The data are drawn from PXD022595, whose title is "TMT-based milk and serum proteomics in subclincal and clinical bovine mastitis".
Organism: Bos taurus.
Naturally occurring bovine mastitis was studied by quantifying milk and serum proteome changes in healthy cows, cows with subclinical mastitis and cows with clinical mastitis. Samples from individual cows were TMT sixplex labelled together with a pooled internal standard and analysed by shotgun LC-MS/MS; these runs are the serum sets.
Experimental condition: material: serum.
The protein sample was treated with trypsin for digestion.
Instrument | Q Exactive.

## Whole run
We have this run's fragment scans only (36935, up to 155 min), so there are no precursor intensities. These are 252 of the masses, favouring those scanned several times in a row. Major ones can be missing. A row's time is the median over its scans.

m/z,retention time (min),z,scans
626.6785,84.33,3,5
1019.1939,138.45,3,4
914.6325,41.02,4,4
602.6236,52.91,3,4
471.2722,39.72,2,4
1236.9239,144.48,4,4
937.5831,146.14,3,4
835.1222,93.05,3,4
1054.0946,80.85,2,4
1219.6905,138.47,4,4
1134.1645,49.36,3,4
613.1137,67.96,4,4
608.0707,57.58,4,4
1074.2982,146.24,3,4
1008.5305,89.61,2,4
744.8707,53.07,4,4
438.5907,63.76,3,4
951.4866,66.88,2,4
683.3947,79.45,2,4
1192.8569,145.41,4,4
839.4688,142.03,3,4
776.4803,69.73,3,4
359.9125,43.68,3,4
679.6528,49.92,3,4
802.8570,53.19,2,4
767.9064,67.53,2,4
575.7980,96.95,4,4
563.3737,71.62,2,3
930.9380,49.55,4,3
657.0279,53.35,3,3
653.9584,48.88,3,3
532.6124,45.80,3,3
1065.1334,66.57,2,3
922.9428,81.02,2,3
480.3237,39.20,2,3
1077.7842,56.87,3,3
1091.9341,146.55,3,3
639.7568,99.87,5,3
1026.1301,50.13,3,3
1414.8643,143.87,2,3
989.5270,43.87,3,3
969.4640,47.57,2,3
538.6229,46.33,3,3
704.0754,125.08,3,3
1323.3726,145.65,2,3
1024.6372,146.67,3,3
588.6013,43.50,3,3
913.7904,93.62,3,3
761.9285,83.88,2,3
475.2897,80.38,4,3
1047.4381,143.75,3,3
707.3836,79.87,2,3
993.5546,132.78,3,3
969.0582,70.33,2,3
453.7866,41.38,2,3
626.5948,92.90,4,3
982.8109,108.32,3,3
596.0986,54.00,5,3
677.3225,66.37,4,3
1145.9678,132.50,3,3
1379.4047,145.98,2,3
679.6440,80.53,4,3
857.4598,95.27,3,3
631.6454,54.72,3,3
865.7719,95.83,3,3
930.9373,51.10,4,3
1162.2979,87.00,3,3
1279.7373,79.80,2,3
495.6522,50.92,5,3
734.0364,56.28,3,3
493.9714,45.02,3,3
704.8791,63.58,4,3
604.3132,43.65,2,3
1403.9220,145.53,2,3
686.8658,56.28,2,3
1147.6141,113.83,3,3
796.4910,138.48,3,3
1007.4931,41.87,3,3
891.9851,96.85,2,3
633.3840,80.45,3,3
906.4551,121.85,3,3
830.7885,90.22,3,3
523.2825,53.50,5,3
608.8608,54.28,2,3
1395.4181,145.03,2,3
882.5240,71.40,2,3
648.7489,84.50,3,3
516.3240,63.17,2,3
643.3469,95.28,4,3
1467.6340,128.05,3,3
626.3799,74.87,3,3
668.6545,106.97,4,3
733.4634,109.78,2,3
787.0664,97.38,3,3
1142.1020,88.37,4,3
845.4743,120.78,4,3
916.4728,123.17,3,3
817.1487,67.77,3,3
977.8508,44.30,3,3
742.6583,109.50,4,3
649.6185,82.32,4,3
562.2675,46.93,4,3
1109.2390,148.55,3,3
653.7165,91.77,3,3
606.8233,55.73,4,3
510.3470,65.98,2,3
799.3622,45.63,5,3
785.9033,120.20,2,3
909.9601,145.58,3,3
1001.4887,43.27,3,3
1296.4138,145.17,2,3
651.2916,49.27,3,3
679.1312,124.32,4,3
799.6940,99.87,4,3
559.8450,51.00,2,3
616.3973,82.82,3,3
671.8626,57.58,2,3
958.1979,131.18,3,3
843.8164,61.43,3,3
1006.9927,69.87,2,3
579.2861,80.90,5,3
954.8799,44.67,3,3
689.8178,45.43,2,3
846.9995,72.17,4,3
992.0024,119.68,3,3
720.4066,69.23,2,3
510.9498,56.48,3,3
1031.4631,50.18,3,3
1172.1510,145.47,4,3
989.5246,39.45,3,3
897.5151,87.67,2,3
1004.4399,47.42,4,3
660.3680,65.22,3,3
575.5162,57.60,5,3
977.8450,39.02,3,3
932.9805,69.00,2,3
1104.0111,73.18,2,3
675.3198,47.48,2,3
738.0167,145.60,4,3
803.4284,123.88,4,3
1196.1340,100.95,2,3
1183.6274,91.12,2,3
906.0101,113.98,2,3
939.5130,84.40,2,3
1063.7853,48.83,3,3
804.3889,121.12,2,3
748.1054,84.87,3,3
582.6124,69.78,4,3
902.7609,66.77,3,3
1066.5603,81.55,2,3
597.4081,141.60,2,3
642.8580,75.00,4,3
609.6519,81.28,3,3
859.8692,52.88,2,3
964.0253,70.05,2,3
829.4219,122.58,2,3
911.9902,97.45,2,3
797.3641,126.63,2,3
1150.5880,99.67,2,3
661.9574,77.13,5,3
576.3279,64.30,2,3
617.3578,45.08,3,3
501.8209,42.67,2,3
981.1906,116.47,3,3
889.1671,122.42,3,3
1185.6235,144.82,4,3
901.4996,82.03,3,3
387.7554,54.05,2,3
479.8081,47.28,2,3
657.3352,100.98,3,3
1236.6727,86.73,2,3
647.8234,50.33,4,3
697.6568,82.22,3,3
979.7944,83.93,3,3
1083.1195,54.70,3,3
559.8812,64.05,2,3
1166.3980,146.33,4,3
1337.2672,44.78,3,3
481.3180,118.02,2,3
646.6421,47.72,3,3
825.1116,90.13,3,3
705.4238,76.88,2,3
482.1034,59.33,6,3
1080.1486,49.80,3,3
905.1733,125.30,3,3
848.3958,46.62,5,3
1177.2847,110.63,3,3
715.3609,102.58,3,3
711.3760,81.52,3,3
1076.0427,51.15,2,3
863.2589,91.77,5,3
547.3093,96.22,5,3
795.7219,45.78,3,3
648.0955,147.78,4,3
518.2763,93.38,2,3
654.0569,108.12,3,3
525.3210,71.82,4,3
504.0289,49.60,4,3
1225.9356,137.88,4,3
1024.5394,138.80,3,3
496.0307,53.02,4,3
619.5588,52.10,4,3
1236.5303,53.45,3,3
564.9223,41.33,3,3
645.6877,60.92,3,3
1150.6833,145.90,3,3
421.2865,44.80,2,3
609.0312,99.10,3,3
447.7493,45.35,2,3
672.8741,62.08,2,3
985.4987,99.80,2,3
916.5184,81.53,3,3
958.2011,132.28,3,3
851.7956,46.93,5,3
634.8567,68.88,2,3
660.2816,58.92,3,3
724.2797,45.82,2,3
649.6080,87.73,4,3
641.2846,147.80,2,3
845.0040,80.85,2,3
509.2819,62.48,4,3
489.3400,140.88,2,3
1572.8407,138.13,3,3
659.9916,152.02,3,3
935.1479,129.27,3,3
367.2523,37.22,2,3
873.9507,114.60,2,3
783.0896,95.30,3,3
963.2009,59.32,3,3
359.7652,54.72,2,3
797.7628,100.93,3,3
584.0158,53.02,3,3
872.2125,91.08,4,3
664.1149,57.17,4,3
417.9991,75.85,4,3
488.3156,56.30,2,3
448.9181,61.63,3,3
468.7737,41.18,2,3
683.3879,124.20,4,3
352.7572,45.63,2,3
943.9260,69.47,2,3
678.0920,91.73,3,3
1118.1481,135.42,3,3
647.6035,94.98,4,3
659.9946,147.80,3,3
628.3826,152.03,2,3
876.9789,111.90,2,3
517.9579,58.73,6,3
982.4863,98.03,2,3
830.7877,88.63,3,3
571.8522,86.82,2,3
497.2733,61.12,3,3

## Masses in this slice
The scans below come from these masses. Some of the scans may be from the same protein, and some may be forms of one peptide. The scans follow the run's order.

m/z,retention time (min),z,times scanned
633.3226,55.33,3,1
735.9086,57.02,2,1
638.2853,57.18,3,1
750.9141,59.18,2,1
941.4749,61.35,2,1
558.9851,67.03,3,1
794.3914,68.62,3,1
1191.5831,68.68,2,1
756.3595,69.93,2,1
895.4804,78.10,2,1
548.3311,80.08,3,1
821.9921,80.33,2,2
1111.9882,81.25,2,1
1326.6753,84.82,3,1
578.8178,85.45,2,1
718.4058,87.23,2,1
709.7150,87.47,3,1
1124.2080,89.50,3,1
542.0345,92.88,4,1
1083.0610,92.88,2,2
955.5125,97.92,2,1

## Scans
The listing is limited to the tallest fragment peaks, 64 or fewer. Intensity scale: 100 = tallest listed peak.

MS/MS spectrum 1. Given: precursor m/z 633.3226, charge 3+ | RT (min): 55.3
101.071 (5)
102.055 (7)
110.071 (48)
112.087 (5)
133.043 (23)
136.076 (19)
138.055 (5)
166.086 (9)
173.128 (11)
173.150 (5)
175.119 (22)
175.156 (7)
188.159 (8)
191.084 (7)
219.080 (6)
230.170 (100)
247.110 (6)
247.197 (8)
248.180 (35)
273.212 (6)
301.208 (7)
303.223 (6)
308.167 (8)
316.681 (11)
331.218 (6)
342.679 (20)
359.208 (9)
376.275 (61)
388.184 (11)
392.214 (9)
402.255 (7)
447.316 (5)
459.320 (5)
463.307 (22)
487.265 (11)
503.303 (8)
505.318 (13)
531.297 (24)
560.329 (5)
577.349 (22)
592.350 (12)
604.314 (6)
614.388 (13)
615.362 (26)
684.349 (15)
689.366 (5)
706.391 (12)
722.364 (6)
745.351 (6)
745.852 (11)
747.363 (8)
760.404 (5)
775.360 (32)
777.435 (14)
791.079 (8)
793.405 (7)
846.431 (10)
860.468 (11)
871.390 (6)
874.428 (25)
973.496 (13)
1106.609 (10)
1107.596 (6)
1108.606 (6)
Leading candidate: [TMT6plex]-EQQC[Carbamidomethyl]VVM[Oxidation]AENSK[TMT6plex] selected as M+1
Chance of being right: 99%
Also possible: none
Protein: Plasminogen (PLG, P06868)
Assignments:
376.275 → y1
463.307 → y2
577.349 → y3
706.391 → y4
777.435 → y5
359.208 → b1
775.360 → b4
874.428 → b5
973.496 → b6
560.329 → y3-NH3
689.366 → y4-NH3
760.404 → y5-NH3
860.468 → y6-CH4SO
331.218 → a1
747.363 → a4
846.431 → a5
101.071 → Imm-Q
102.055 → Imm-E
133.043 → Imm-C(cam)
230.170 → cleaved tag

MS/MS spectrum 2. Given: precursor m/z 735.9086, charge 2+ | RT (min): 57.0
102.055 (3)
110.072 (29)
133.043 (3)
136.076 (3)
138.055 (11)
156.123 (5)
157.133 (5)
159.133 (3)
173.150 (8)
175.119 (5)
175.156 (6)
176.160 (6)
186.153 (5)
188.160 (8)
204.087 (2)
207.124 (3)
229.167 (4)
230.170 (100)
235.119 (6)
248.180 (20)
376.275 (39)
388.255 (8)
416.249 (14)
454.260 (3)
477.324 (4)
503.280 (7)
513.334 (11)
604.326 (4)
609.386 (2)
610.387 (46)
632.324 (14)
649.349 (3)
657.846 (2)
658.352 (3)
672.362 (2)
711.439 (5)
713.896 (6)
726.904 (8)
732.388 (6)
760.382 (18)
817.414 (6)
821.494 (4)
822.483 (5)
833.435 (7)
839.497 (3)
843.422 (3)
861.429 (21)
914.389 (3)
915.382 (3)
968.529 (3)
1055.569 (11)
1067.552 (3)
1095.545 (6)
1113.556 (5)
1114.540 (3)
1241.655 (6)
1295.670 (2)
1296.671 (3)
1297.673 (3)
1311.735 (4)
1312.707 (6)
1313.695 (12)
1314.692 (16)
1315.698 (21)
Leading candidate: [TMT6plex]-WSEQTPHK[TMT6plex]
Chance of being right: 99%
Also possible: none
Protein: Plasminogen (PLG, P06868)
Assignments:
376.275 → y1
513.334 → y2
610.387 → y3
711.439 → y4
839.497 → y5
968.529 → y6
1055.569 → y7
416.249 → b1
503.280 → b2
632.324 → b3
760.382 → b4
861.429 → b5
1095.545 → b7
843.422 → b5-H2O
388.255 → a1
604.326 → a3
732.388 → a4
833.435 → a5
1067.552 → a7
726.904 → p-H2O++
207.124 → internal PH-CO
235.119 → internal PH
102.055 → Imm-E
110.072 → Imm-H
230.170 → cleaved tag

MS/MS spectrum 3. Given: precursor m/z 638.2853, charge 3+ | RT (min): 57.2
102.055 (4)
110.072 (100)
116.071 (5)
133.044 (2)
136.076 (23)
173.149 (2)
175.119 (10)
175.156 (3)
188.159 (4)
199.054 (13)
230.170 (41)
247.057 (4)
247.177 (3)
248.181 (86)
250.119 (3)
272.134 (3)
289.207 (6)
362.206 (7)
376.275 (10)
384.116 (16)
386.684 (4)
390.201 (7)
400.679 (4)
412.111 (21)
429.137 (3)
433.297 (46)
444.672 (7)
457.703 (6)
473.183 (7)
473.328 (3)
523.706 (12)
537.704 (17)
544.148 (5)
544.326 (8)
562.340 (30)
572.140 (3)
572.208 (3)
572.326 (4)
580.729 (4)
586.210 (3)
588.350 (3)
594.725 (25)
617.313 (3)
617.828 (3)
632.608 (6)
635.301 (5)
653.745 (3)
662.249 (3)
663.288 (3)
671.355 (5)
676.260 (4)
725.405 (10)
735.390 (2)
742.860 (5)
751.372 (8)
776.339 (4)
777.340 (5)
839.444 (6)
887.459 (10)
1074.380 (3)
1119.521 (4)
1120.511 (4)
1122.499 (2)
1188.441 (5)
Leading candidate: unidentified

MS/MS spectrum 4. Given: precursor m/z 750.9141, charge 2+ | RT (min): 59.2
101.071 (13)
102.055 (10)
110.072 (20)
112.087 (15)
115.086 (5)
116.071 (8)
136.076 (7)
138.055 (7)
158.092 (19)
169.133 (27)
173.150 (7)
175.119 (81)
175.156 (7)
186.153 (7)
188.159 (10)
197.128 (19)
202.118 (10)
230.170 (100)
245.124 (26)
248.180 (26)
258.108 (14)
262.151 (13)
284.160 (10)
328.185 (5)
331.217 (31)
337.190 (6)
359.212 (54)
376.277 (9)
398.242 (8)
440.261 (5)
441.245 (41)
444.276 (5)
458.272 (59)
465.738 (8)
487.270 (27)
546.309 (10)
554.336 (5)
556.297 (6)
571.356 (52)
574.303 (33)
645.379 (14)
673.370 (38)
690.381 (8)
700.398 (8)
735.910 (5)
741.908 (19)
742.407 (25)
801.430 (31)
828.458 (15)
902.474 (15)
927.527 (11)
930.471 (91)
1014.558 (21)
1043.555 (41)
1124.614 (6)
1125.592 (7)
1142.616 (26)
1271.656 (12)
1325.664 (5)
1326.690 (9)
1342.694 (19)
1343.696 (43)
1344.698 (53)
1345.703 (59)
Leading candidate: [TMT6plex]-EQSVQEIPVSR
Chance of being right: 99%
Also possible: none
Protein: Plasminogen (PLG, P06868)
Assignments:
175.119 → y1
262.151 → y2
458.272 → y4
571.356 → y5
700.398 → y6
828.458 → y7
927.527 → y8
1014.558 → y9
1142.616 → y10
359.212 → b1
487.270 → b2
574.303 → b3
673.370 → b4
801.430 → b5
930.471 → b6
1043.555 → b7
158.092 → y1-NH3
245.124 → y2-NH3
440.261 → y4-H2O
441.245 → y4-NH3
1124.614 → y10-H2O
1125.592 → y10-NH3
556.297 → b3-H2O
331.217 → a1
546.309 → a3
645.379 → a4
902.474 → a6
741.908 → p-H2O++
742.407 → p-NH3++
169.133 → internal PV-CO
197.128 → internal PV
258.108 → internal QE
284.160 → internal PVS
101.071 → Imm-Q
102.055 → Imm-E
112.087 → Imm-R-NH3
230.170 → cleaved tag

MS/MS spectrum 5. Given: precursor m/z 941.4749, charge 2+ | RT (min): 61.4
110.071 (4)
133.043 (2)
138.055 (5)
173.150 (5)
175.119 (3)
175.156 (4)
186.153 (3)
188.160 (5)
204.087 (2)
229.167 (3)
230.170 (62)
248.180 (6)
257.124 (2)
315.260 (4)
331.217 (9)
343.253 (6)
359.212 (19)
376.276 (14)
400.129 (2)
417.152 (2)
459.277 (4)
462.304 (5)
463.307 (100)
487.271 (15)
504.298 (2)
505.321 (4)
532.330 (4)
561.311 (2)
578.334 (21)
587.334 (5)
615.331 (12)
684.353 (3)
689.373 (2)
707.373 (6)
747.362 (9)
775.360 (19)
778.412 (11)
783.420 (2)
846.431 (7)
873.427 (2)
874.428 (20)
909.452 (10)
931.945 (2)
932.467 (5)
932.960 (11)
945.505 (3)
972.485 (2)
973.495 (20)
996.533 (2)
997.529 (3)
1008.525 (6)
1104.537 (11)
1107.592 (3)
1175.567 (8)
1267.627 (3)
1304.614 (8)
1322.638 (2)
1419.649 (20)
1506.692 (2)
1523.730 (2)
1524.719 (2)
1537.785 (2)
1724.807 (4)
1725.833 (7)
Leading candidate: [TMT6plex]-EQQC[Carbamidomethyl]VVMAEN[Deamidated]SK[TMT6plex]
Chance of being right: 99%
Also possible: none
Protein: Plasminogen (PLG, P06868)
Assignments:
376.276 → y1
463.307 → y2
578.334 → y3
707.373 → y4
778.412 → y5
909.452 → y6
1008.525 → y7
1107.592 → y8
1267.627 → y9
1523.730 → y11
359.212 → b1
487.271 → b2
615.331 → b3
775.360 → b4
874.428 → b5
973.495 → b6
1104.537 → b7
1175.567 → b8
1304.614 → b9
1419.649 → b10
561.311 → y3-NH3
331.217 → a1
459.277 → a2
587.334 → a3
747.362 → a4
846.431 → a5
945.505 → a6
932.467 → p-H2O++
932.960 → p-NH3++
257.124 → internal QQ
417.152 → internal QQC[Carbamidomethyl]
133.043 → Imm-C(cam)
230.170 → cleaved tag

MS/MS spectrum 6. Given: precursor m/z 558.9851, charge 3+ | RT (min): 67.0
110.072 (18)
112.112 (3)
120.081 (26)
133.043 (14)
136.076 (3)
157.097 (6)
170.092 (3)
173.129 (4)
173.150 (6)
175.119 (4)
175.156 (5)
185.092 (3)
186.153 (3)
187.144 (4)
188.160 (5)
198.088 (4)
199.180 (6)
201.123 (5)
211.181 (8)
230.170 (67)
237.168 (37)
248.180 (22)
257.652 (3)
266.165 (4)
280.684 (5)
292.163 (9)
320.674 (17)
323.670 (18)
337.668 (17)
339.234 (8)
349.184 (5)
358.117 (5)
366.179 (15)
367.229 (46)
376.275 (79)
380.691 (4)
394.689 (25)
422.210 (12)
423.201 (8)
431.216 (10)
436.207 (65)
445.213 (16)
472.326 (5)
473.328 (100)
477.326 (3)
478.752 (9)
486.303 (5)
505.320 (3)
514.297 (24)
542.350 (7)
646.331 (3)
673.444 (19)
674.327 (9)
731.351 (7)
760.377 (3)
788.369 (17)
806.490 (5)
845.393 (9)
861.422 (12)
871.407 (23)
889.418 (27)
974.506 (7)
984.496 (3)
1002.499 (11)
Leading candidate: [TMT6plex]-HFC[Carbamidomethyl]GGTLISPK[TMT6plex]
Chance of being right: 99%
Also possible: none
Protein: Plasminogen (PLG, P06868)
Assignments:
376.275 → y1
473.328 → y2
237.168 → y2++
280.684 → y3++
673.444 → y4
367.229 → b1
514.297 → b2
257.652 → b2++
674.327 → b3
337.668 → b3++
731.351 → b4
366.179 → b4++
788.369 → b5
394.689 → b5++
889.418 → b6
445.213 → b6++
1002.499 → b7
542.350 → y3-H2O
871.407 → b6-H2O
436.207 → b6-H2O++
984.496 → b7-H2O
339.234 → a1
486.303 → a2
646.331 → a3
760.377 → a5
861.422 → a6
974.506 → a7
157.097 → internal SP-CO
173.129 → internal IS-CO
185.092 → internal SP
201.123 → internal IS
110.072 → Imm-H
120.081 → Imm-F
133.043 → Imm-C(cam)
230.170 → cleaved tag

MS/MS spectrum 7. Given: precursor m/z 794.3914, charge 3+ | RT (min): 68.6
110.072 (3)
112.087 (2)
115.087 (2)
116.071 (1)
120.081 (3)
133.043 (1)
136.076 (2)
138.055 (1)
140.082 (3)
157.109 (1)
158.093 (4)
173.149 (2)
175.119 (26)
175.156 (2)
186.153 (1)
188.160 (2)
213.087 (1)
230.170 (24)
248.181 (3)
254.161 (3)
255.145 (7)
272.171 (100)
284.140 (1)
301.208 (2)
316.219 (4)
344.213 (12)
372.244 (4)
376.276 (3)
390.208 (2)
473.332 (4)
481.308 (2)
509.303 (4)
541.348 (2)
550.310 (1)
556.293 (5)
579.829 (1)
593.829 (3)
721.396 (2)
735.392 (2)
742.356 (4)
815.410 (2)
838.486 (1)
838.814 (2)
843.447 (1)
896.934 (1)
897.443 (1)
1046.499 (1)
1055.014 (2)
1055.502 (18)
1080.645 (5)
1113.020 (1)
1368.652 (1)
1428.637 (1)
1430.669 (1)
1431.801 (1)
Leading candidate: [TMT6plex]-NPDADK[TMT6plex]SPWC[Carbamidomethyl]YTTDPR
Chance of being right: 99%
Also possible: none
Protein: Plasminogen (PLG, P06868)
Assignments:
175.119 → y1
272.171 → y2
344.213 → b1
556.293 → b3
742.356 → b5
550.310 → b6++
593.829 → b7++
735.392 → b9++
815.410 → b10++
896.934 → b11++
1055.502 → b14++
157.109 → y1-H2O
158.093 → y1-NH3
254.161 → y2-H2O
255.145 → y2-NH3
1046.499 → b14-H2O++
316.219 → a1
213.087 → internal PD
284.140 → internal PW
112.087 → Imm-R-NH3
133.043 → Imm-C(cam)
136.076 → Imm-Y
230.170 → cleaved tag
897.443 → b11++ isotope

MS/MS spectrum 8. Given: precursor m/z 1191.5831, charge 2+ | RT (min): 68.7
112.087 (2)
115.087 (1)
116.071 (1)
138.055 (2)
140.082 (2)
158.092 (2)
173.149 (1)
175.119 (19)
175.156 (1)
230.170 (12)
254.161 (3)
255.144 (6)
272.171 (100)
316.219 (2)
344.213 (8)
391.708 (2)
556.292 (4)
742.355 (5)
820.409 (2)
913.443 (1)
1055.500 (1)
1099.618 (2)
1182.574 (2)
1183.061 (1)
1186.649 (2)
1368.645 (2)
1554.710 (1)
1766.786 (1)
Leading candidate: [TMT6plex]-NPDADK[TMT6plex]SPWC[Carbamidomethyl]YTTDPR selected as M+1
Chance of being right: 90%
Also possible: none
Protein: Plasminogen (PLG, P06868)
Assignments:
175.119 → y1
272.171 → y2
820.409 → y11++
913.443 → y13++
344.213 → b1
556.292 → b3
742.355 → b5
1099.618 → b6
1186.649 → b7
1055.500 → b14++
158.092 → y1-NH3
254.161 → y2-H2O
255.144 → y2-NH3
316.219 → a1
1182.574 → p-NH3++
112.087 → Imm-R-NH3
230.170 → cleaved tag

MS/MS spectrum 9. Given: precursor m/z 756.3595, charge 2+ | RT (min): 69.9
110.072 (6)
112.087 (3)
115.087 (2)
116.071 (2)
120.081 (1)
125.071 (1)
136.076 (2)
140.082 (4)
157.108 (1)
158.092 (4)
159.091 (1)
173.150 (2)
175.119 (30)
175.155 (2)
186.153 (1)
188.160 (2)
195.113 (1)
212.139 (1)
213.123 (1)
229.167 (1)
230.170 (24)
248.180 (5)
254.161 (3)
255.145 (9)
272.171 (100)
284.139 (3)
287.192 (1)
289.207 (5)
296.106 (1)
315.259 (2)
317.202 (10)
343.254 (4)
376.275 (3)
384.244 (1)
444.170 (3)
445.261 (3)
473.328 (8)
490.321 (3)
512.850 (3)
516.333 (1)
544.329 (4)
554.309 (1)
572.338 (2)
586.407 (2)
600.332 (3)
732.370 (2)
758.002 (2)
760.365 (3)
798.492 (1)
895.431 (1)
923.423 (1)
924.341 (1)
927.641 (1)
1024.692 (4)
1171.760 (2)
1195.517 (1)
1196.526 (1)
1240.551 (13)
Leading candidate: [TMT6plex]-SPWC[Carbamidomethyl]YTTDPR
Chance of being right: 99%
Also possible: none
Protein: Plasminogen (PLG, P06868)
Assignments:
175.119 → y1
272.171 → y2
1195.517 → y9
317.202 → b1
600.332 → b3
760.365 → b4
923.423 → b5
1240.551 → b8
157.108 → y1-H2O
158.092 → y1-NH3
254.161 → y2-H2O
255.145 → y2-NH3
289.207 → a1
572.338 → a3
732.370 → a4
895.431 → a5
284.139 → internal PW
444.170 → internal PWC[Carbamidomethyl]
112.087 → Imm-R-NH3
136.076 → Imm-Y
159.091 → Imm-W
230.170 → cleaved tag
1196.526 → y9 isotope

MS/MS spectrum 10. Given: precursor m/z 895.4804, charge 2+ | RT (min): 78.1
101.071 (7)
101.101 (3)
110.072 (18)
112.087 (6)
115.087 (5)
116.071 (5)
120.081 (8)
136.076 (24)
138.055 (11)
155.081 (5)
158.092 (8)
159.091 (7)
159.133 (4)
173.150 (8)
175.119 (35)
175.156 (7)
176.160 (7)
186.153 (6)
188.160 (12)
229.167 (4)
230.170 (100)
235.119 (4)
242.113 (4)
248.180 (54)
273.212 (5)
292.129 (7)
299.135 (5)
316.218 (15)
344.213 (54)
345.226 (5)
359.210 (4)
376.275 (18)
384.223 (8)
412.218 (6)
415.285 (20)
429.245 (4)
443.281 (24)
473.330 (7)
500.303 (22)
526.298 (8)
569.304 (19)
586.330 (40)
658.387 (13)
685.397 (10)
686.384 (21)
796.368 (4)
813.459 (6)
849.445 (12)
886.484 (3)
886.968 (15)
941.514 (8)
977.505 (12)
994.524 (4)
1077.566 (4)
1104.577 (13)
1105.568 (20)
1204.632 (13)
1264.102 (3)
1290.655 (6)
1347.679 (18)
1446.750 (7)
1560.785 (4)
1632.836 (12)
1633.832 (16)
Leading candidate: [TMT6plex]-NVGWYQQVPGSGLR
Chance of being right: 99%
Also possible: none
Protein: Immunoglobulin light chain, lambda gene cluster (IGL@, Q1RMN8)
Assignments:
175.119 → y1
345.226 → y3
586.330 → y6
685.397 → y7
813.459 → y8
941.514 → y9
1104.577 → y10
1290.655 → y11
1347.679 → y12
1446.750 → y13
344.213 → b1
443.281 → b2
500.303 → b3
686.384 → b4
849.445 → b5
977.505 → b6
1105.568 → b7
1204.632 → b8
158.092 → y1-NH3
569.304 → y6-NH3
316.218 → a1
415.285 → a2
658.387 → a4
1077.566 → a7
886.484 → p-H2O++
886.968 → p-NH3++
155.081 → internal PG
242.113 → internal PGS
292.129 → internal YQ
299.135 → internal PGSG
412.218 → internal PGSGL
101.071 → Imm-Q
112.087 → Imm-R-NH3
136.076 → Imm-Y
159.091 → Imm-W
230.170 → cleaved tag

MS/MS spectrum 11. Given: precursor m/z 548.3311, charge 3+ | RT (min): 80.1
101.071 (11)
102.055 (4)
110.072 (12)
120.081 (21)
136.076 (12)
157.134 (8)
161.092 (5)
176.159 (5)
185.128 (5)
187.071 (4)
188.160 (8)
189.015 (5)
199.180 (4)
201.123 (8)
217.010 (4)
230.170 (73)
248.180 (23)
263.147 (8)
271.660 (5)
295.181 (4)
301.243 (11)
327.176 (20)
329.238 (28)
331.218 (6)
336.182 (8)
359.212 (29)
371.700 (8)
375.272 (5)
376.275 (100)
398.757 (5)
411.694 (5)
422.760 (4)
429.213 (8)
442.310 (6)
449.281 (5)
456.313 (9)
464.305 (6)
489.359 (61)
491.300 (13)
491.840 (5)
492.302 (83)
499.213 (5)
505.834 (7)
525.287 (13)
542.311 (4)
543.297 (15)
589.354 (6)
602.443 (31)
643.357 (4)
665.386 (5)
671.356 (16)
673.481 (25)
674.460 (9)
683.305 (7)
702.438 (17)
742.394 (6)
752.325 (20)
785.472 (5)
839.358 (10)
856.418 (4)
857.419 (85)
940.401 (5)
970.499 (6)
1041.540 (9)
Leading candidate: [TMT6plex]-EPSQADIALLK[TMT6plex]
Chance of being right: 99%
Also possible: none
Protein: Plasminogen (PLG, P06868)
Assignments:
376.275 → y1
489.359 → y2
602.443 → y3
673.481 → y4
359.212 → b1
543.297 → b3
671.356 → b4
742.394 → b5
857.419 → b6
970.499 → b7
1041.540 → b8
525.287 → b3-H2O
331.218 → a1
643.357 → a4
157.134 → internal IA-CO
185.128 → internal IA
187.071 → internal AD
499.213 → internal PSQAD
101.071 → Imm-Q
102.055 → Imm-E
230.170 → cleaved tag

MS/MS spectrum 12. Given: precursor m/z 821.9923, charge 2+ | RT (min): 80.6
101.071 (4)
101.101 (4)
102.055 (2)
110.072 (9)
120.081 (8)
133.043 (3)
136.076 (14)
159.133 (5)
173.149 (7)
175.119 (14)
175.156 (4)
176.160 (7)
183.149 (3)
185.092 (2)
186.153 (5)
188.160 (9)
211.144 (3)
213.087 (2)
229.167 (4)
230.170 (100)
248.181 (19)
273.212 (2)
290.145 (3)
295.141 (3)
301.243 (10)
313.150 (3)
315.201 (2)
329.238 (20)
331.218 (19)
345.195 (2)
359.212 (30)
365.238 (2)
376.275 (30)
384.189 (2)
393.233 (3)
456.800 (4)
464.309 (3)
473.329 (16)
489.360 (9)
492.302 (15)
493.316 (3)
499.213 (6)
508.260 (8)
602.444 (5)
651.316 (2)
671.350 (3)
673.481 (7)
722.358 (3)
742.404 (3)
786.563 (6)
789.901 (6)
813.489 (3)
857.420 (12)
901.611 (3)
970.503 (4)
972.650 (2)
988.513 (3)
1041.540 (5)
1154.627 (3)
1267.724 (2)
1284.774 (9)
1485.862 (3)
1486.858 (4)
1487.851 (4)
Same neutral mass as scan 11, at another charge. Shared peaks include that scan's b4, b6, b7, b8, y1, y2, y3 and y4.
Leading candidate: [TMT6plex]-EPSQADIALLK[TMT6plex]
Chance of being right: 99%
Also possible: none
Protein: Plasminogen (PLG, P06868)
Assignments:
376.275 → y1
489.360 → y2
602.444 → y3
673.481 → y4
786.563 → y5
1284.774 → y10
359.212 → b1
671.350 → b4
857.420 → b6
970.503 → b7
1041.540 → b8
1154.627 → b9
331.218 → a1
295.141 → internal PSQ-H2O
313.150 → internal PSQ
384.189 → internal PSQA
499.213 → internal PSQAD
101.071 → Imm-Q
102.055 → Imm-E
230.170 → cleaved tag

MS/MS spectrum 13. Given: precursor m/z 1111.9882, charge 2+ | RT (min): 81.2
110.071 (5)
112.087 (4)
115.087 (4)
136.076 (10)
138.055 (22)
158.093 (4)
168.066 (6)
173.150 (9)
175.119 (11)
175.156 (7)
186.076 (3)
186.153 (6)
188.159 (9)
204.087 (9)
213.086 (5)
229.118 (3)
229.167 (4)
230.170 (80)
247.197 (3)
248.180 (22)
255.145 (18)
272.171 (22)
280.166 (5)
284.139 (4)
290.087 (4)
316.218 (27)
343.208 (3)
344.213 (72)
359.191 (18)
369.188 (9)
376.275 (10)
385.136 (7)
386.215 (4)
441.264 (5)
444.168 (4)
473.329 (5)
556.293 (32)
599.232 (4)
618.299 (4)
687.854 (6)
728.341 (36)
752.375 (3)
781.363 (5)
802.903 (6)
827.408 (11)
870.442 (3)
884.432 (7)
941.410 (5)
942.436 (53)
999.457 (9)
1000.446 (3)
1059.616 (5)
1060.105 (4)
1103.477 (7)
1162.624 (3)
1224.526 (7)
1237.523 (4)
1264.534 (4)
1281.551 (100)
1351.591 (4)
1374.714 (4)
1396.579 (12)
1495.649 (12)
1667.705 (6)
Leading candidate: [TMT6plex]-NPDGDVN[Deamidated]GPWC[Carbamidomethyl]YTMNPR
Chance of being right: 99%
Also possible: none
Protein: Plasminogen (PLG, P06868)
Assignments:
175.119 → y1
272.171 → y2
386.215 → y3
618.299 → y5
781.363 → y6
1224.526 → y9
1281.551 → y10
1396.579 → y11
1495.649 → y12
1667.705 → y14
344.213 → b1
441.264 → b2
556.293 → b3
728.341 → b5
827.408 → b6
942.436 → b7
999.457 → b8
158.093 → y1-NH3
255.145 → y2-NH3
369.188 → y3-NH3
1264.534 → y10-NH3
316.218 → a1
1103.477 → p-NH3++
213.086 → internal PD
284.139 → internal PW
385.136 → internal PDGD
444.168 → internal PWC[Carbamidomethyl]
599.232 → internal PDGDVN[Deamidated]
112.087 → Imm-R-NH3
136.076 → Imm-Y
230.170 → cleaved tag

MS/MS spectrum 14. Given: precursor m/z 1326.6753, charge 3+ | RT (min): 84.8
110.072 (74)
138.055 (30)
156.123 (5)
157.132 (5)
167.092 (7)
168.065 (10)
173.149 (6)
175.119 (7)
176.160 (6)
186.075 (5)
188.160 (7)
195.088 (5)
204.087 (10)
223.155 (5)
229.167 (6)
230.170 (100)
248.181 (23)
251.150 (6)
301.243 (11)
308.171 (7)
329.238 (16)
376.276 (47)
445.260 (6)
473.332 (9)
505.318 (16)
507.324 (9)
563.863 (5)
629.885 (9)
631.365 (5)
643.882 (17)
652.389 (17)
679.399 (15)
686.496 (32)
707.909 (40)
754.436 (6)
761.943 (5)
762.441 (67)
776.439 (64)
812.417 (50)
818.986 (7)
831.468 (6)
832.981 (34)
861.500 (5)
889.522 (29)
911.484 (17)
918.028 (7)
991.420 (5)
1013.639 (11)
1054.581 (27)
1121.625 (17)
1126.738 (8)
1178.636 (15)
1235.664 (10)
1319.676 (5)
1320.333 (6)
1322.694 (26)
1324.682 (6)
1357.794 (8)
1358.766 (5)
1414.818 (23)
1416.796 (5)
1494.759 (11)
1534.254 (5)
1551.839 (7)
Leading candidate: [TMT6plex]-VK[TMT6plex]PTELC[Carbamidomethyl]AGHLIGGTDSC[Carbamidomethyl]QGDSGGPLVC[Carbamidomethyl]FEK[TMT6plex] selected as M+1
Chance of being right: 85%
Also possible: [TMT6plex]-VK[TMT6plex]PTELC[Carbamidomethyl]AGHLIGGTDSC[Carbamidomethyl]Q[Deamidated]GDSGGPLVC[Carbamidomethyl]FEK[TMT6plex] (10%)
The extra dalton could be deamidation or an isotope peak.
Protein: Plasminogen (PLG, P06868)
Assignments for the first candidate:
376.276 → y1
505.318 → y2
652.389 → y3
812.417 → y4
911.484 → y5
1121.625 → y7
1178.636 → y8
1235.664 → y9
1322.694 → y10
329.238 → b1
686.496 → b2
1013.639 → b5
507.324 → b5++
563.863 → b6++
643.882 → b7++
1357.794 → b8
679.399 → b8++
1414.818 → b9
707.909 → b9++
776.439 → b10++
832.981 → b11++
889.522 → b12++
918.028 → b13++
1054.581 → b16++
301.243 → a1
1320.333 → p-H2O+++
167.092 → internal GH-CO
195.088 → internal GH
223.155 → internal HL-CO
251.150 → internal HL
308.171 → internal GHL
110.072 → Imm-H
230.170 → cleaved tag

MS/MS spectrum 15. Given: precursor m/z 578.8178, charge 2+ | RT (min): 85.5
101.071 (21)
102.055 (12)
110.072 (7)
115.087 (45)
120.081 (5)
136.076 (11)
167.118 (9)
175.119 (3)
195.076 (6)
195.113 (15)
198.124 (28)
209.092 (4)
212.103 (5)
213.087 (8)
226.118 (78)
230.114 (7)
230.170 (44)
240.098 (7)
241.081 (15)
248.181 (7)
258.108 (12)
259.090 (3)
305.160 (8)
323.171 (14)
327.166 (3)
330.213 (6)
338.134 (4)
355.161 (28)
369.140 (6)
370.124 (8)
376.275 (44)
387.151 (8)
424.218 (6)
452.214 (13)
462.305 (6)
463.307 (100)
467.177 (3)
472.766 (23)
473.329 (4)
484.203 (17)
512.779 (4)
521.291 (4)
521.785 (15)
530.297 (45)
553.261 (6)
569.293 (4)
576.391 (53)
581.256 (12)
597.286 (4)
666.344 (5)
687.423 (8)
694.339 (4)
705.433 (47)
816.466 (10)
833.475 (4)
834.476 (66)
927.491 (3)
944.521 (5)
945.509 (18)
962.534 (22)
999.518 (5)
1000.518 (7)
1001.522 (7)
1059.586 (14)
Leading candidate: no peptide assigned

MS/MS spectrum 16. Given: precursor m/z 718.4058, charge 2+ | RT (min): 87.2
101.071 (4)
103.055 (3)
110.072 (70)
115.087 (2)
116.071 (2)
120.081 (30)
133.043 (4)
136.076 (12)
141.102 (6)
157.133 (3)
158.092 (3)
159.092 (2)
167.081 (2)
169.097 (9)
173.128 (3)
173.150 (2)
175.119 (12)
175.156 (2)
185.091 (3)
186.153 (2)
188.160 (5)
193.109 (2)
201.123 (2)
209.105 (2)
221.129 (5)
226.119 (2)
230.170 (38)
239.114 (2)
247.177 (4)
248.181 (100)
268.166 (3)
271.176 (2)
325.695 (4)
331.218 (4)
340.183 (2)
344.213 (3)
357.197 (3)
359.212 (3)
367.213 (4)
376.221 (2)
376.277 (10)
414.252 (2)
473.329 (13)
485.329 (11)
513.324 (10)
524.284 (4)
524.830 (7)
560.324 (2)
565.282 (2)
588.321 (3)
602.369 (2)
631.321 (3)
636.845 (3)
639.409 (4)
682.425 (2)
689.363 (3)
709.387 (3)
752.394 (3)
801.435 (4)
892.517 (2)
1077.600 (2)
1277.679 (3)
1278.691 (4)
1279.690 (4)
Leading candidate: [TMT6plex]-EASNLGFSLLR
Chance of being right: 90%
Also possible: none
Protein: SERPINA10 protein (SERPINA10, A5PJ69)
Assignments:
175.119 → y1
1077.600 → y10
359.212 → b1
631.321 → b4
801.435 → b6
158.092 → y1-NH3
271.176 → y2-NH3
331.218 → a1
120.081 → Imm-F
230.170 → cleaved tag

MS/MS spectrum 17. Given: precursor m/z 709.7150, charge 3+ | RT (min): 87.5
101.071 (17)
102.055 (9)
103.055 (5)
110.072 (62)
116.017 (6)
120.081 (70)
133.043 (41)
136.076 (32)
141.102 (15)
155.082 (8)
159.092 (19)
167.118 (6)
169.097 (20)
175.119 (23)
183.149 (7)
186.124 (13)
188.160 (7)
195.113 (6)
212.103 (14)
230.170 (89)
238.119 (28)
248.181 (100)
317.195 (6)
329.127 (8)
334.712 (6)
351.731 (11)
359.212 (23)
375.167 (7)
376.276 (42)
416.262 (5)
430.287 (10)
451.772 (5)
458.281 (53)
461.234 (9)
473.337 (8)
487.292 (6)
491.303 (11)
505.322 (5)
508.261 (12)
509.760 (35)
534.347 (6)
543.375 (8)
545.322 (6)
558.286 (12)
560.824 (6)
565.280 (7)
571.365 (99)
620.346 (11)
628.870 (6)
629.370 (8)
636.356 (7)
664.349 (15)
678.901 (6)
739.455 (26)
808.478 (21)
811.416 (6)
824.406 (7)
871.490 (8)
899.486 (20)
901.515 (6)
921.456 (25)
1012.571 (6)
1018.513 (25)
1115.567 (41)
Leading candidate: [TMT6plex]-EVIPAC[Carbamidomethyl]LPPPNYMVAAR
Chance of being right: 99%
Also possible: none
Protein: Plasminogen (PLG, P06868)
Assignments:
175.119 → y1
317.195 → y3
416.262 → y4
824.406 → y7
921.456 → y8
461.234 → y8++
1018.513 → y9
509.760 → y9++
1115.567 → y10
558.286 → y10++
359.212 → b1
458.281 → b2
571.365 → b3
739.455 → b5
899.486 → b6
1012.571 → b7
430.287 → a2
543.375 → a3
871.490 → a6
329.127 → internal PAC[Carbamidomethyl]
375.167 → internal PNY
102.055 → Imm-E
133.043 → Imm-C(cam)
136.076 → Imm-Y
230.170 → cleaved tag

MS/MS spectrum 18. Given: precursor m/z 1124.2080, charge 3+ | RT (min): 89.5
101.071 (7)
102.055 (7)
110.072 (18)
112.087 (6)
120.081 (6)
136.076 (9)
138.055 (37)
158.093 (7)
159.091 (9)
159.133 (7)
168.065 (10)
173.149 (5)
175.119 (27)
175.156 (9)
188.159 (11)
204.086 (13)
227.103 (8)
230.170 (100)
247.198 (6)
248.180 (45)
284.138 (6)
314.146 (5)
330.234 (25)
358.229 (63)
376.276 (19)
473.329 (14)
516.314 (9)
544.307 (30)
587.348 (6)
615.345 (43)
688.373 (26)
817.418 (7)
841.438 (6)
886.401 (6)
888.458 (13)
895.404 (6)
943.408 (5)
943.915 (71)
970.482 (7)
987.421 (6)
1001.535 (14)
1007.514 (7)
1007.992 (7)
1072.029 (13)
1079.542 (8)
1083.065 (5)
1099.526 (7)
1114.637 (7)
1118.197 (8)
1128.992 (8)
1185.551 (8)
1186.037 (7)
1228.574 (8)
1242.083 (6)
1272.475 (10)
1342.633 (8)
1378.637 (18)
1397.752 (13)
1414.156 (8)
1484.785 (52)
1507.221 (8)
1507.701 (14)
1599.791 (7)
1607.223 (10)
Leading candidate: [TMT6plex]-QWAPEEEEEREEDSPWLLAEGQQLSR
Chance of being right: 99%
Also possible: none
Protein: SERPINA10 protein (SERPINA10, A5PJ69)
Assignments:
175.119 → y1
688.373 → y6
817.418 → y7
888.458 → y8
1001.535 → y9
1397.752 → y12
1484.785 → y13
1007.514 → y17++
1072.029 → y18++
1378.637 → y23++
1414.156 → y24++
358.229 → b1
544.307 → b2
615.345 → b3
841.438 → b5
970.482 → b6
1099.526 → b7
1228.574 → b8
886.401 → b12++
943.915 → b13++
987.421 → b14++
1128.992 → b16++
1185.551 → b17++
1242.083 → b18++
158.093 → y1-NH3
330.234 → a1
516.314 → a2
587.348 → a3
1118.197 → p-H2O+++
227.103 → internal PE
284.138 → internal PW
314.146 → internal GQQ
101.071 → Imm-Q
102.055 → Imm-E
112.087 → Imm-R-NH3
159.091 → Imm-W
230.170 → cleaved tag

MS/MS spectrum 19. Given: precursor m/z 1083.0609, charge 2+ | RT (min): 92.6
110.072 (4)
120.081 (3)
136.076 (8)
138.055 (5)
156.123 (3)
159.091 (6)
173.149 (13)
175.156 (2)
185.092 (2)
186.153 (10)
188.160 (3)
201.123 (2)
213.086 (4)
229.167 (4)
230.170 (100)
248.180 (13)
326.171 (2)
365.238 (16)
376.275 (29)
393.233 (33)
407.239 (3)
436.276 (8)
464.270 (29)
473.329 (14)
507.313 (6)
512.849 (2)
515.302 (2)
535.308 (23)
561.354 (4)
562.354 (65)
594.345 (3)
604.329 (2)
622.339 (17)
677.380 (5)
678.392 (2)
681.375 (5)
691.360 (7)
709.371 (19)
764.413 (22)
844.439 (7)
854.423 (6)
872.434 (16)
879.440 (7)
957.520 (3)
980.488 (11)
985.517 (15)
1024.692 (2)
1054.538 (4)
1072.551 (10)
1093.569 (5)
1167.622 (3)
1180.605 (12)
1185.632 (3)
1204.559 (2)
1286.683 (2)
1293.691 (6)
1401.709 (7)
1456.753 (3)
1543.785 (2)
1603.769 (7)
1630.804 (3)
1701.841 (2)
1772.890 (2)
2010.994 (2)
Leading candidate: [TMT6plex]-YAASSYLSLTDSDWK[TMT6plex]
Chance of being right: 99%
Also possible: none
Protein: Ig-like domain-containing protein (A0AAA9TYE7)
Assignments:
376.275 → y1
562.354 → y2
677.380 → y3
764.413 → y4
879.440 → y5
980.488 → y6
1093.569 → y7
1180.605 → y8
1293.691 → y9
1456.753 → y10
1543.785 → y11
1630.804 → y12
1701.841 → y13
1772.890 → y14
393.233 → b1
464.270 → b2
535.308 → b3
622.339 → b4
709.371 → b5
872.434 → b6
985.517 → b7
1072.551 → b8
1185.632 → b9
1286.683 → b10
1401.709 → b11
1603.769 → b13
604.329 → b4-H2O
691.360 → b5-H2O
854.423 → b6-H2O
1054.538 → b8-H2O
1167.622 → b9-H2O
365.238 → a1
436.276 → a2
507.313 → a3
594.345 → a4
681.375 → a5
844.439 → a6
957.520 → a7
201.123 → internal LS
136.076 → Imm-Y
159.091 → Imm-W
230.170 → cleaved tag

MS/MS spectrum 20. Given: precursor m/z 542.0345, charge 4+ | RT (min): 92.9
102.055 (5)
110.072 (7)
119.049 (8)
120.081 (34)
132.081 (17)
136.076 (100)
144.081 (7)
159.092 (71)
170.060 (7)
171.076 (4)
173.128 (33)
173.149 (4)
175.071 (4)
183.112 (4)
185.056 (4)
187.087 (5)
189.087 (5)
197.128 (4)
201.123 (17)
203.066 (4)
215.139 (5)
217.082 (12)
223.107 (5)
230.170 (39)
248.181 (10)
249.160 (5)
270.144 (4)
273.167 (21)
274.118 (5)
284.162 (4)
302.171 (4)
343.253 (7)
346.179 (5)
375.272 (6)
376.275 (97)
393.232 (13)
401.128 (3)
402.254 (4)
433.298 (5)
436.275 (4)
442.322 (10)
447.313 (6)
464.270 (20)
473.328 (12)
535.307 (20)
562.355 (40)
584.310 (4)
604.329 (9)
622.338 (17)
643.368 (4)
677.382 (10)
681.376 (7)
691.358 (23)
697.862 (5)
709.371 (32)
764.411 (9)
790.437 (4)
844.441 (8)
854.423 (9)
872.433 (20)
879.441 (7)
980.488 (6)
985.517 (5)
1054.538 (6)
Same neutral mass as scan 19, in a different charge state and at about the same time. Recurring here: scan 19's b6, b7, y1, y2, y3, y4, y5 and y6.
Leading candidate: [TMT6plex]-YAASSYLSLTDSDWK[TMT6plex]
Chance of being right: 99%
Also possible: none
Protein: Ig-like domain-containing protein (A0AAA9TYE7)
Assignments:
376.275 → y1
562.355 → y2
677.382 → y3
764.411 → y4
879.441 → y5
980.488 → y6
393.232 → b1
464.270 → b2
535.307 → b3
622.338 → b4
709.371 → b5
872.433 → b6
985.517 → b7
273.167 → y2-NH3++
604.329 → b4-H2O
691.358 → b5-H2O
854.423 → b6-H2O
1054.538 → b8-H2O
436.275 → a2
681.376 → a5
844.441 → a6
173.128 → internal LS-CO
175.071 → internal SS
183.112 → internal LS-H2O
185.056 → internal DS-H2O
189.087 → internal TD-CO
197.128 → internal LT-H2O
201.123 → internal LS
203.066 → internal DS
215.139 → internal LT
217.082 → internal TD
284.162 → internal SLT-H2O
302.171 → internal SLT
136.076 → Imm-Y
159.092 → Imm-W
230.170 → cleaved tag

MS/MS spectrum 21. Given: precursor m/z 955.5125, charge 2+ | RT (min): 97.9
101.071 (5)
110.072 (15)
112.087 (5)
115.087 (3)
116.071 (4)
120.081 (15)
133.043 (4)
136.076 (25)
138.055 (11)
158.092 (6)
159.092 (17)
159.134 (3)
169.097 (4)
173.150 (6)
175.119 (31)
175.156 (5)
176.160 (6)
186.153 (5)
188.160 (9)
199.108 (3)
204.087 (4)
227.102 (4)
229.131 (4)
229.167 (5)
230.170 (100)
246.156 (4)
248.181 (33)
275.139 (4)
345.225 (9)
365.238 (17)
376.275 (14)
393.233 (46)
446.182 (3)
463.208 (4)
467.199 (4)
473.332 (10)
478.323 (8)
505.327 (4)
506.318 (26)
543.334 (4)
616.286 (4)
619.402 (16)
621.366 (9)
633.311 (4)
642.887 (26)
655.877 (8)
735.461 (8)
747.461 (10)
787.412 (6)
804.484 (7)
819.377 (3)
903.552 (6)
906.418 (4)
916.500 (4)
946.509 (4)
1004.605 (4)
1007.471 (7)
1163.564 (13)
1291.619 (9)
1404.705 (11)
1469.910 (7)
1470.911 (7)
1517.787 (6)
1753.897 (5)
Leading candidate: [TMT6plex]-YILQGVTSWGLGC[Carbamidomethyl]AR
Chance of being right: 99%
Also possible: none
Protein: Plasminogen (PLG, P06868)
Assignments:
175.119 → y1
246.156 → y2
463.208 → y4
633.311 → y6
906.418 → y8
1007.471 → y9
1163.564 → y11
1291.619 → y12
1404.705 → y13
1517.787 → y14
393.233 → b1
506.318 → b2
619.402 → b3
747.461 → b4
804.484 → b5
903.552 → b6
1004.605 → b7
158.092 → y1-NH3
229.131 → y2-NH3
446.182 → y4-NH3
616.286 → y6-NH3
365.238 → a1
478.323 → a2
946.509 → p-H2O++
101.071 → Imm-Q
112.087 → Imm-R-NH3
133.043 → Imm-C(cam)
136.076 → Imm-Y
159.092 → Imm-W
230.170 → cleaved tag

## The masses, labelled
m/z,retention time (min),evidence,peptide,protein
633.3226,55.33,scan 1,[TMT6plex]-EQQC[Carbamidomethyl]VVM[Oxidation]AENSK[TMT6plex] selected as M+1,PLG
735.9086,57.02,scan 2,[TMT6plex]-WSEQTPHK[TMT6plex],PLG
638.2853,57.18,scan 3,no label,-
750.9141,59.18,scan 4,[TMT6plex]-EQSVQEIPVSR,PLG
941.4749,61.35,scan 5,[TMT6plex]-EQQC[Carbamidomethyl]VVMAEN[Deamidated]SK[TMT6plex],PLG
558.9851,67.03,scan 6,[TMT6plex]-HFC[Carbamidomethyl]GGTLISPK[TMT6plex],PLG
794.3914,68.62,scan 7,[TMT6plex]-NPDADK[TMT6plex]SPWC[Carbamidomethyl]YTTDPR,PLG
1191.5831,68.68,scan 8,[TMT6plex]-NPDADK[TMT6plex]SPWC[Carbamidomethyl]YTTDPR selected as M+1,PLG
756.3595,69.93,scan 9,[TMT6plex]-SPWC[Carbamidomethyl]YTTDPR,PLG
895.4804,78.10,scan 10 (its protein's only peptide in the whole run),[TMT6plex]-NVGWYQQVPGSGLR,IGL@ (rests on one peptide)
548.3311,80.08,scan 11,[TMT6plex]-EPSQADIALLK[TMT6plex],PLG
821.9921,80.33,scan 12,[TMT6plex]-EPSQADIALLK[TMT6plex],PLG
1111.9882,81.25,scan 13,[TMT6plex]-NPDGDVN[Deamidated]GPWC[Carbamidomethyl]YTMNPR,PLG
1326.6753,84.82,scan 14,[TMT6plex]-VK[TMT6plex]PTELC[Carbamidomethyl]AGHLIGGTDSC[Carbamidomethyl]QGDSGGPLVC[Carbamidomethyl]FEK[TMT6plex] selected as M+1,PLG
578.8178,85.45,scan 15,no label,-
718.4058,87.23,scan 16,[TMT6plex]-EASNLGFSLLR,SERPINA10
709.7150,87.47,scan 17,[TMT6plex]-EVIPAC[Carbamidomethyl]LPPPNYMVAAR,PLG
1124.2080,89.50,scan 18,[TMT6plex]-QWAPEEEEEREEDSPWLLAEGQQLSR,SERPINA10
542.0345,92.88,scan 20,[TMT6plex]-YAASSYLSLTDSDWK[TMT6plex],Ig-like domain-containing protein (A0AAA9TYE7)
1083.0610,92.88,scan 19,[TMT6plex]-YAASSYLSLTDSDWK[TMT6plex],Ig-like domain-containing protein (A0AAA9TYE7)
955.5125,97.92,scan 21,[TMT6plex]-YILQGVTSWGLGC[Carbamidomethyl]AR,PLG

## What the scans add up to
- Scans 1, 2, 4, 5, 6, 7, 8, 9, 11, 12, 13, 14, 17 and 21: 11 peptides of Plasminogen (PLG, P06868). These scans cover residues 77-88, 306-313, 435-450, 537-553, 607-617, 648-658, 662-672, 682-698, 741-771 and 774-788 of its 812 residues.
- Scans 16 and 18: 2 peptides of SERPINA10 protein (SERPINA10, A5PJ69). These scans cover residues 54-90 of its 452 residues.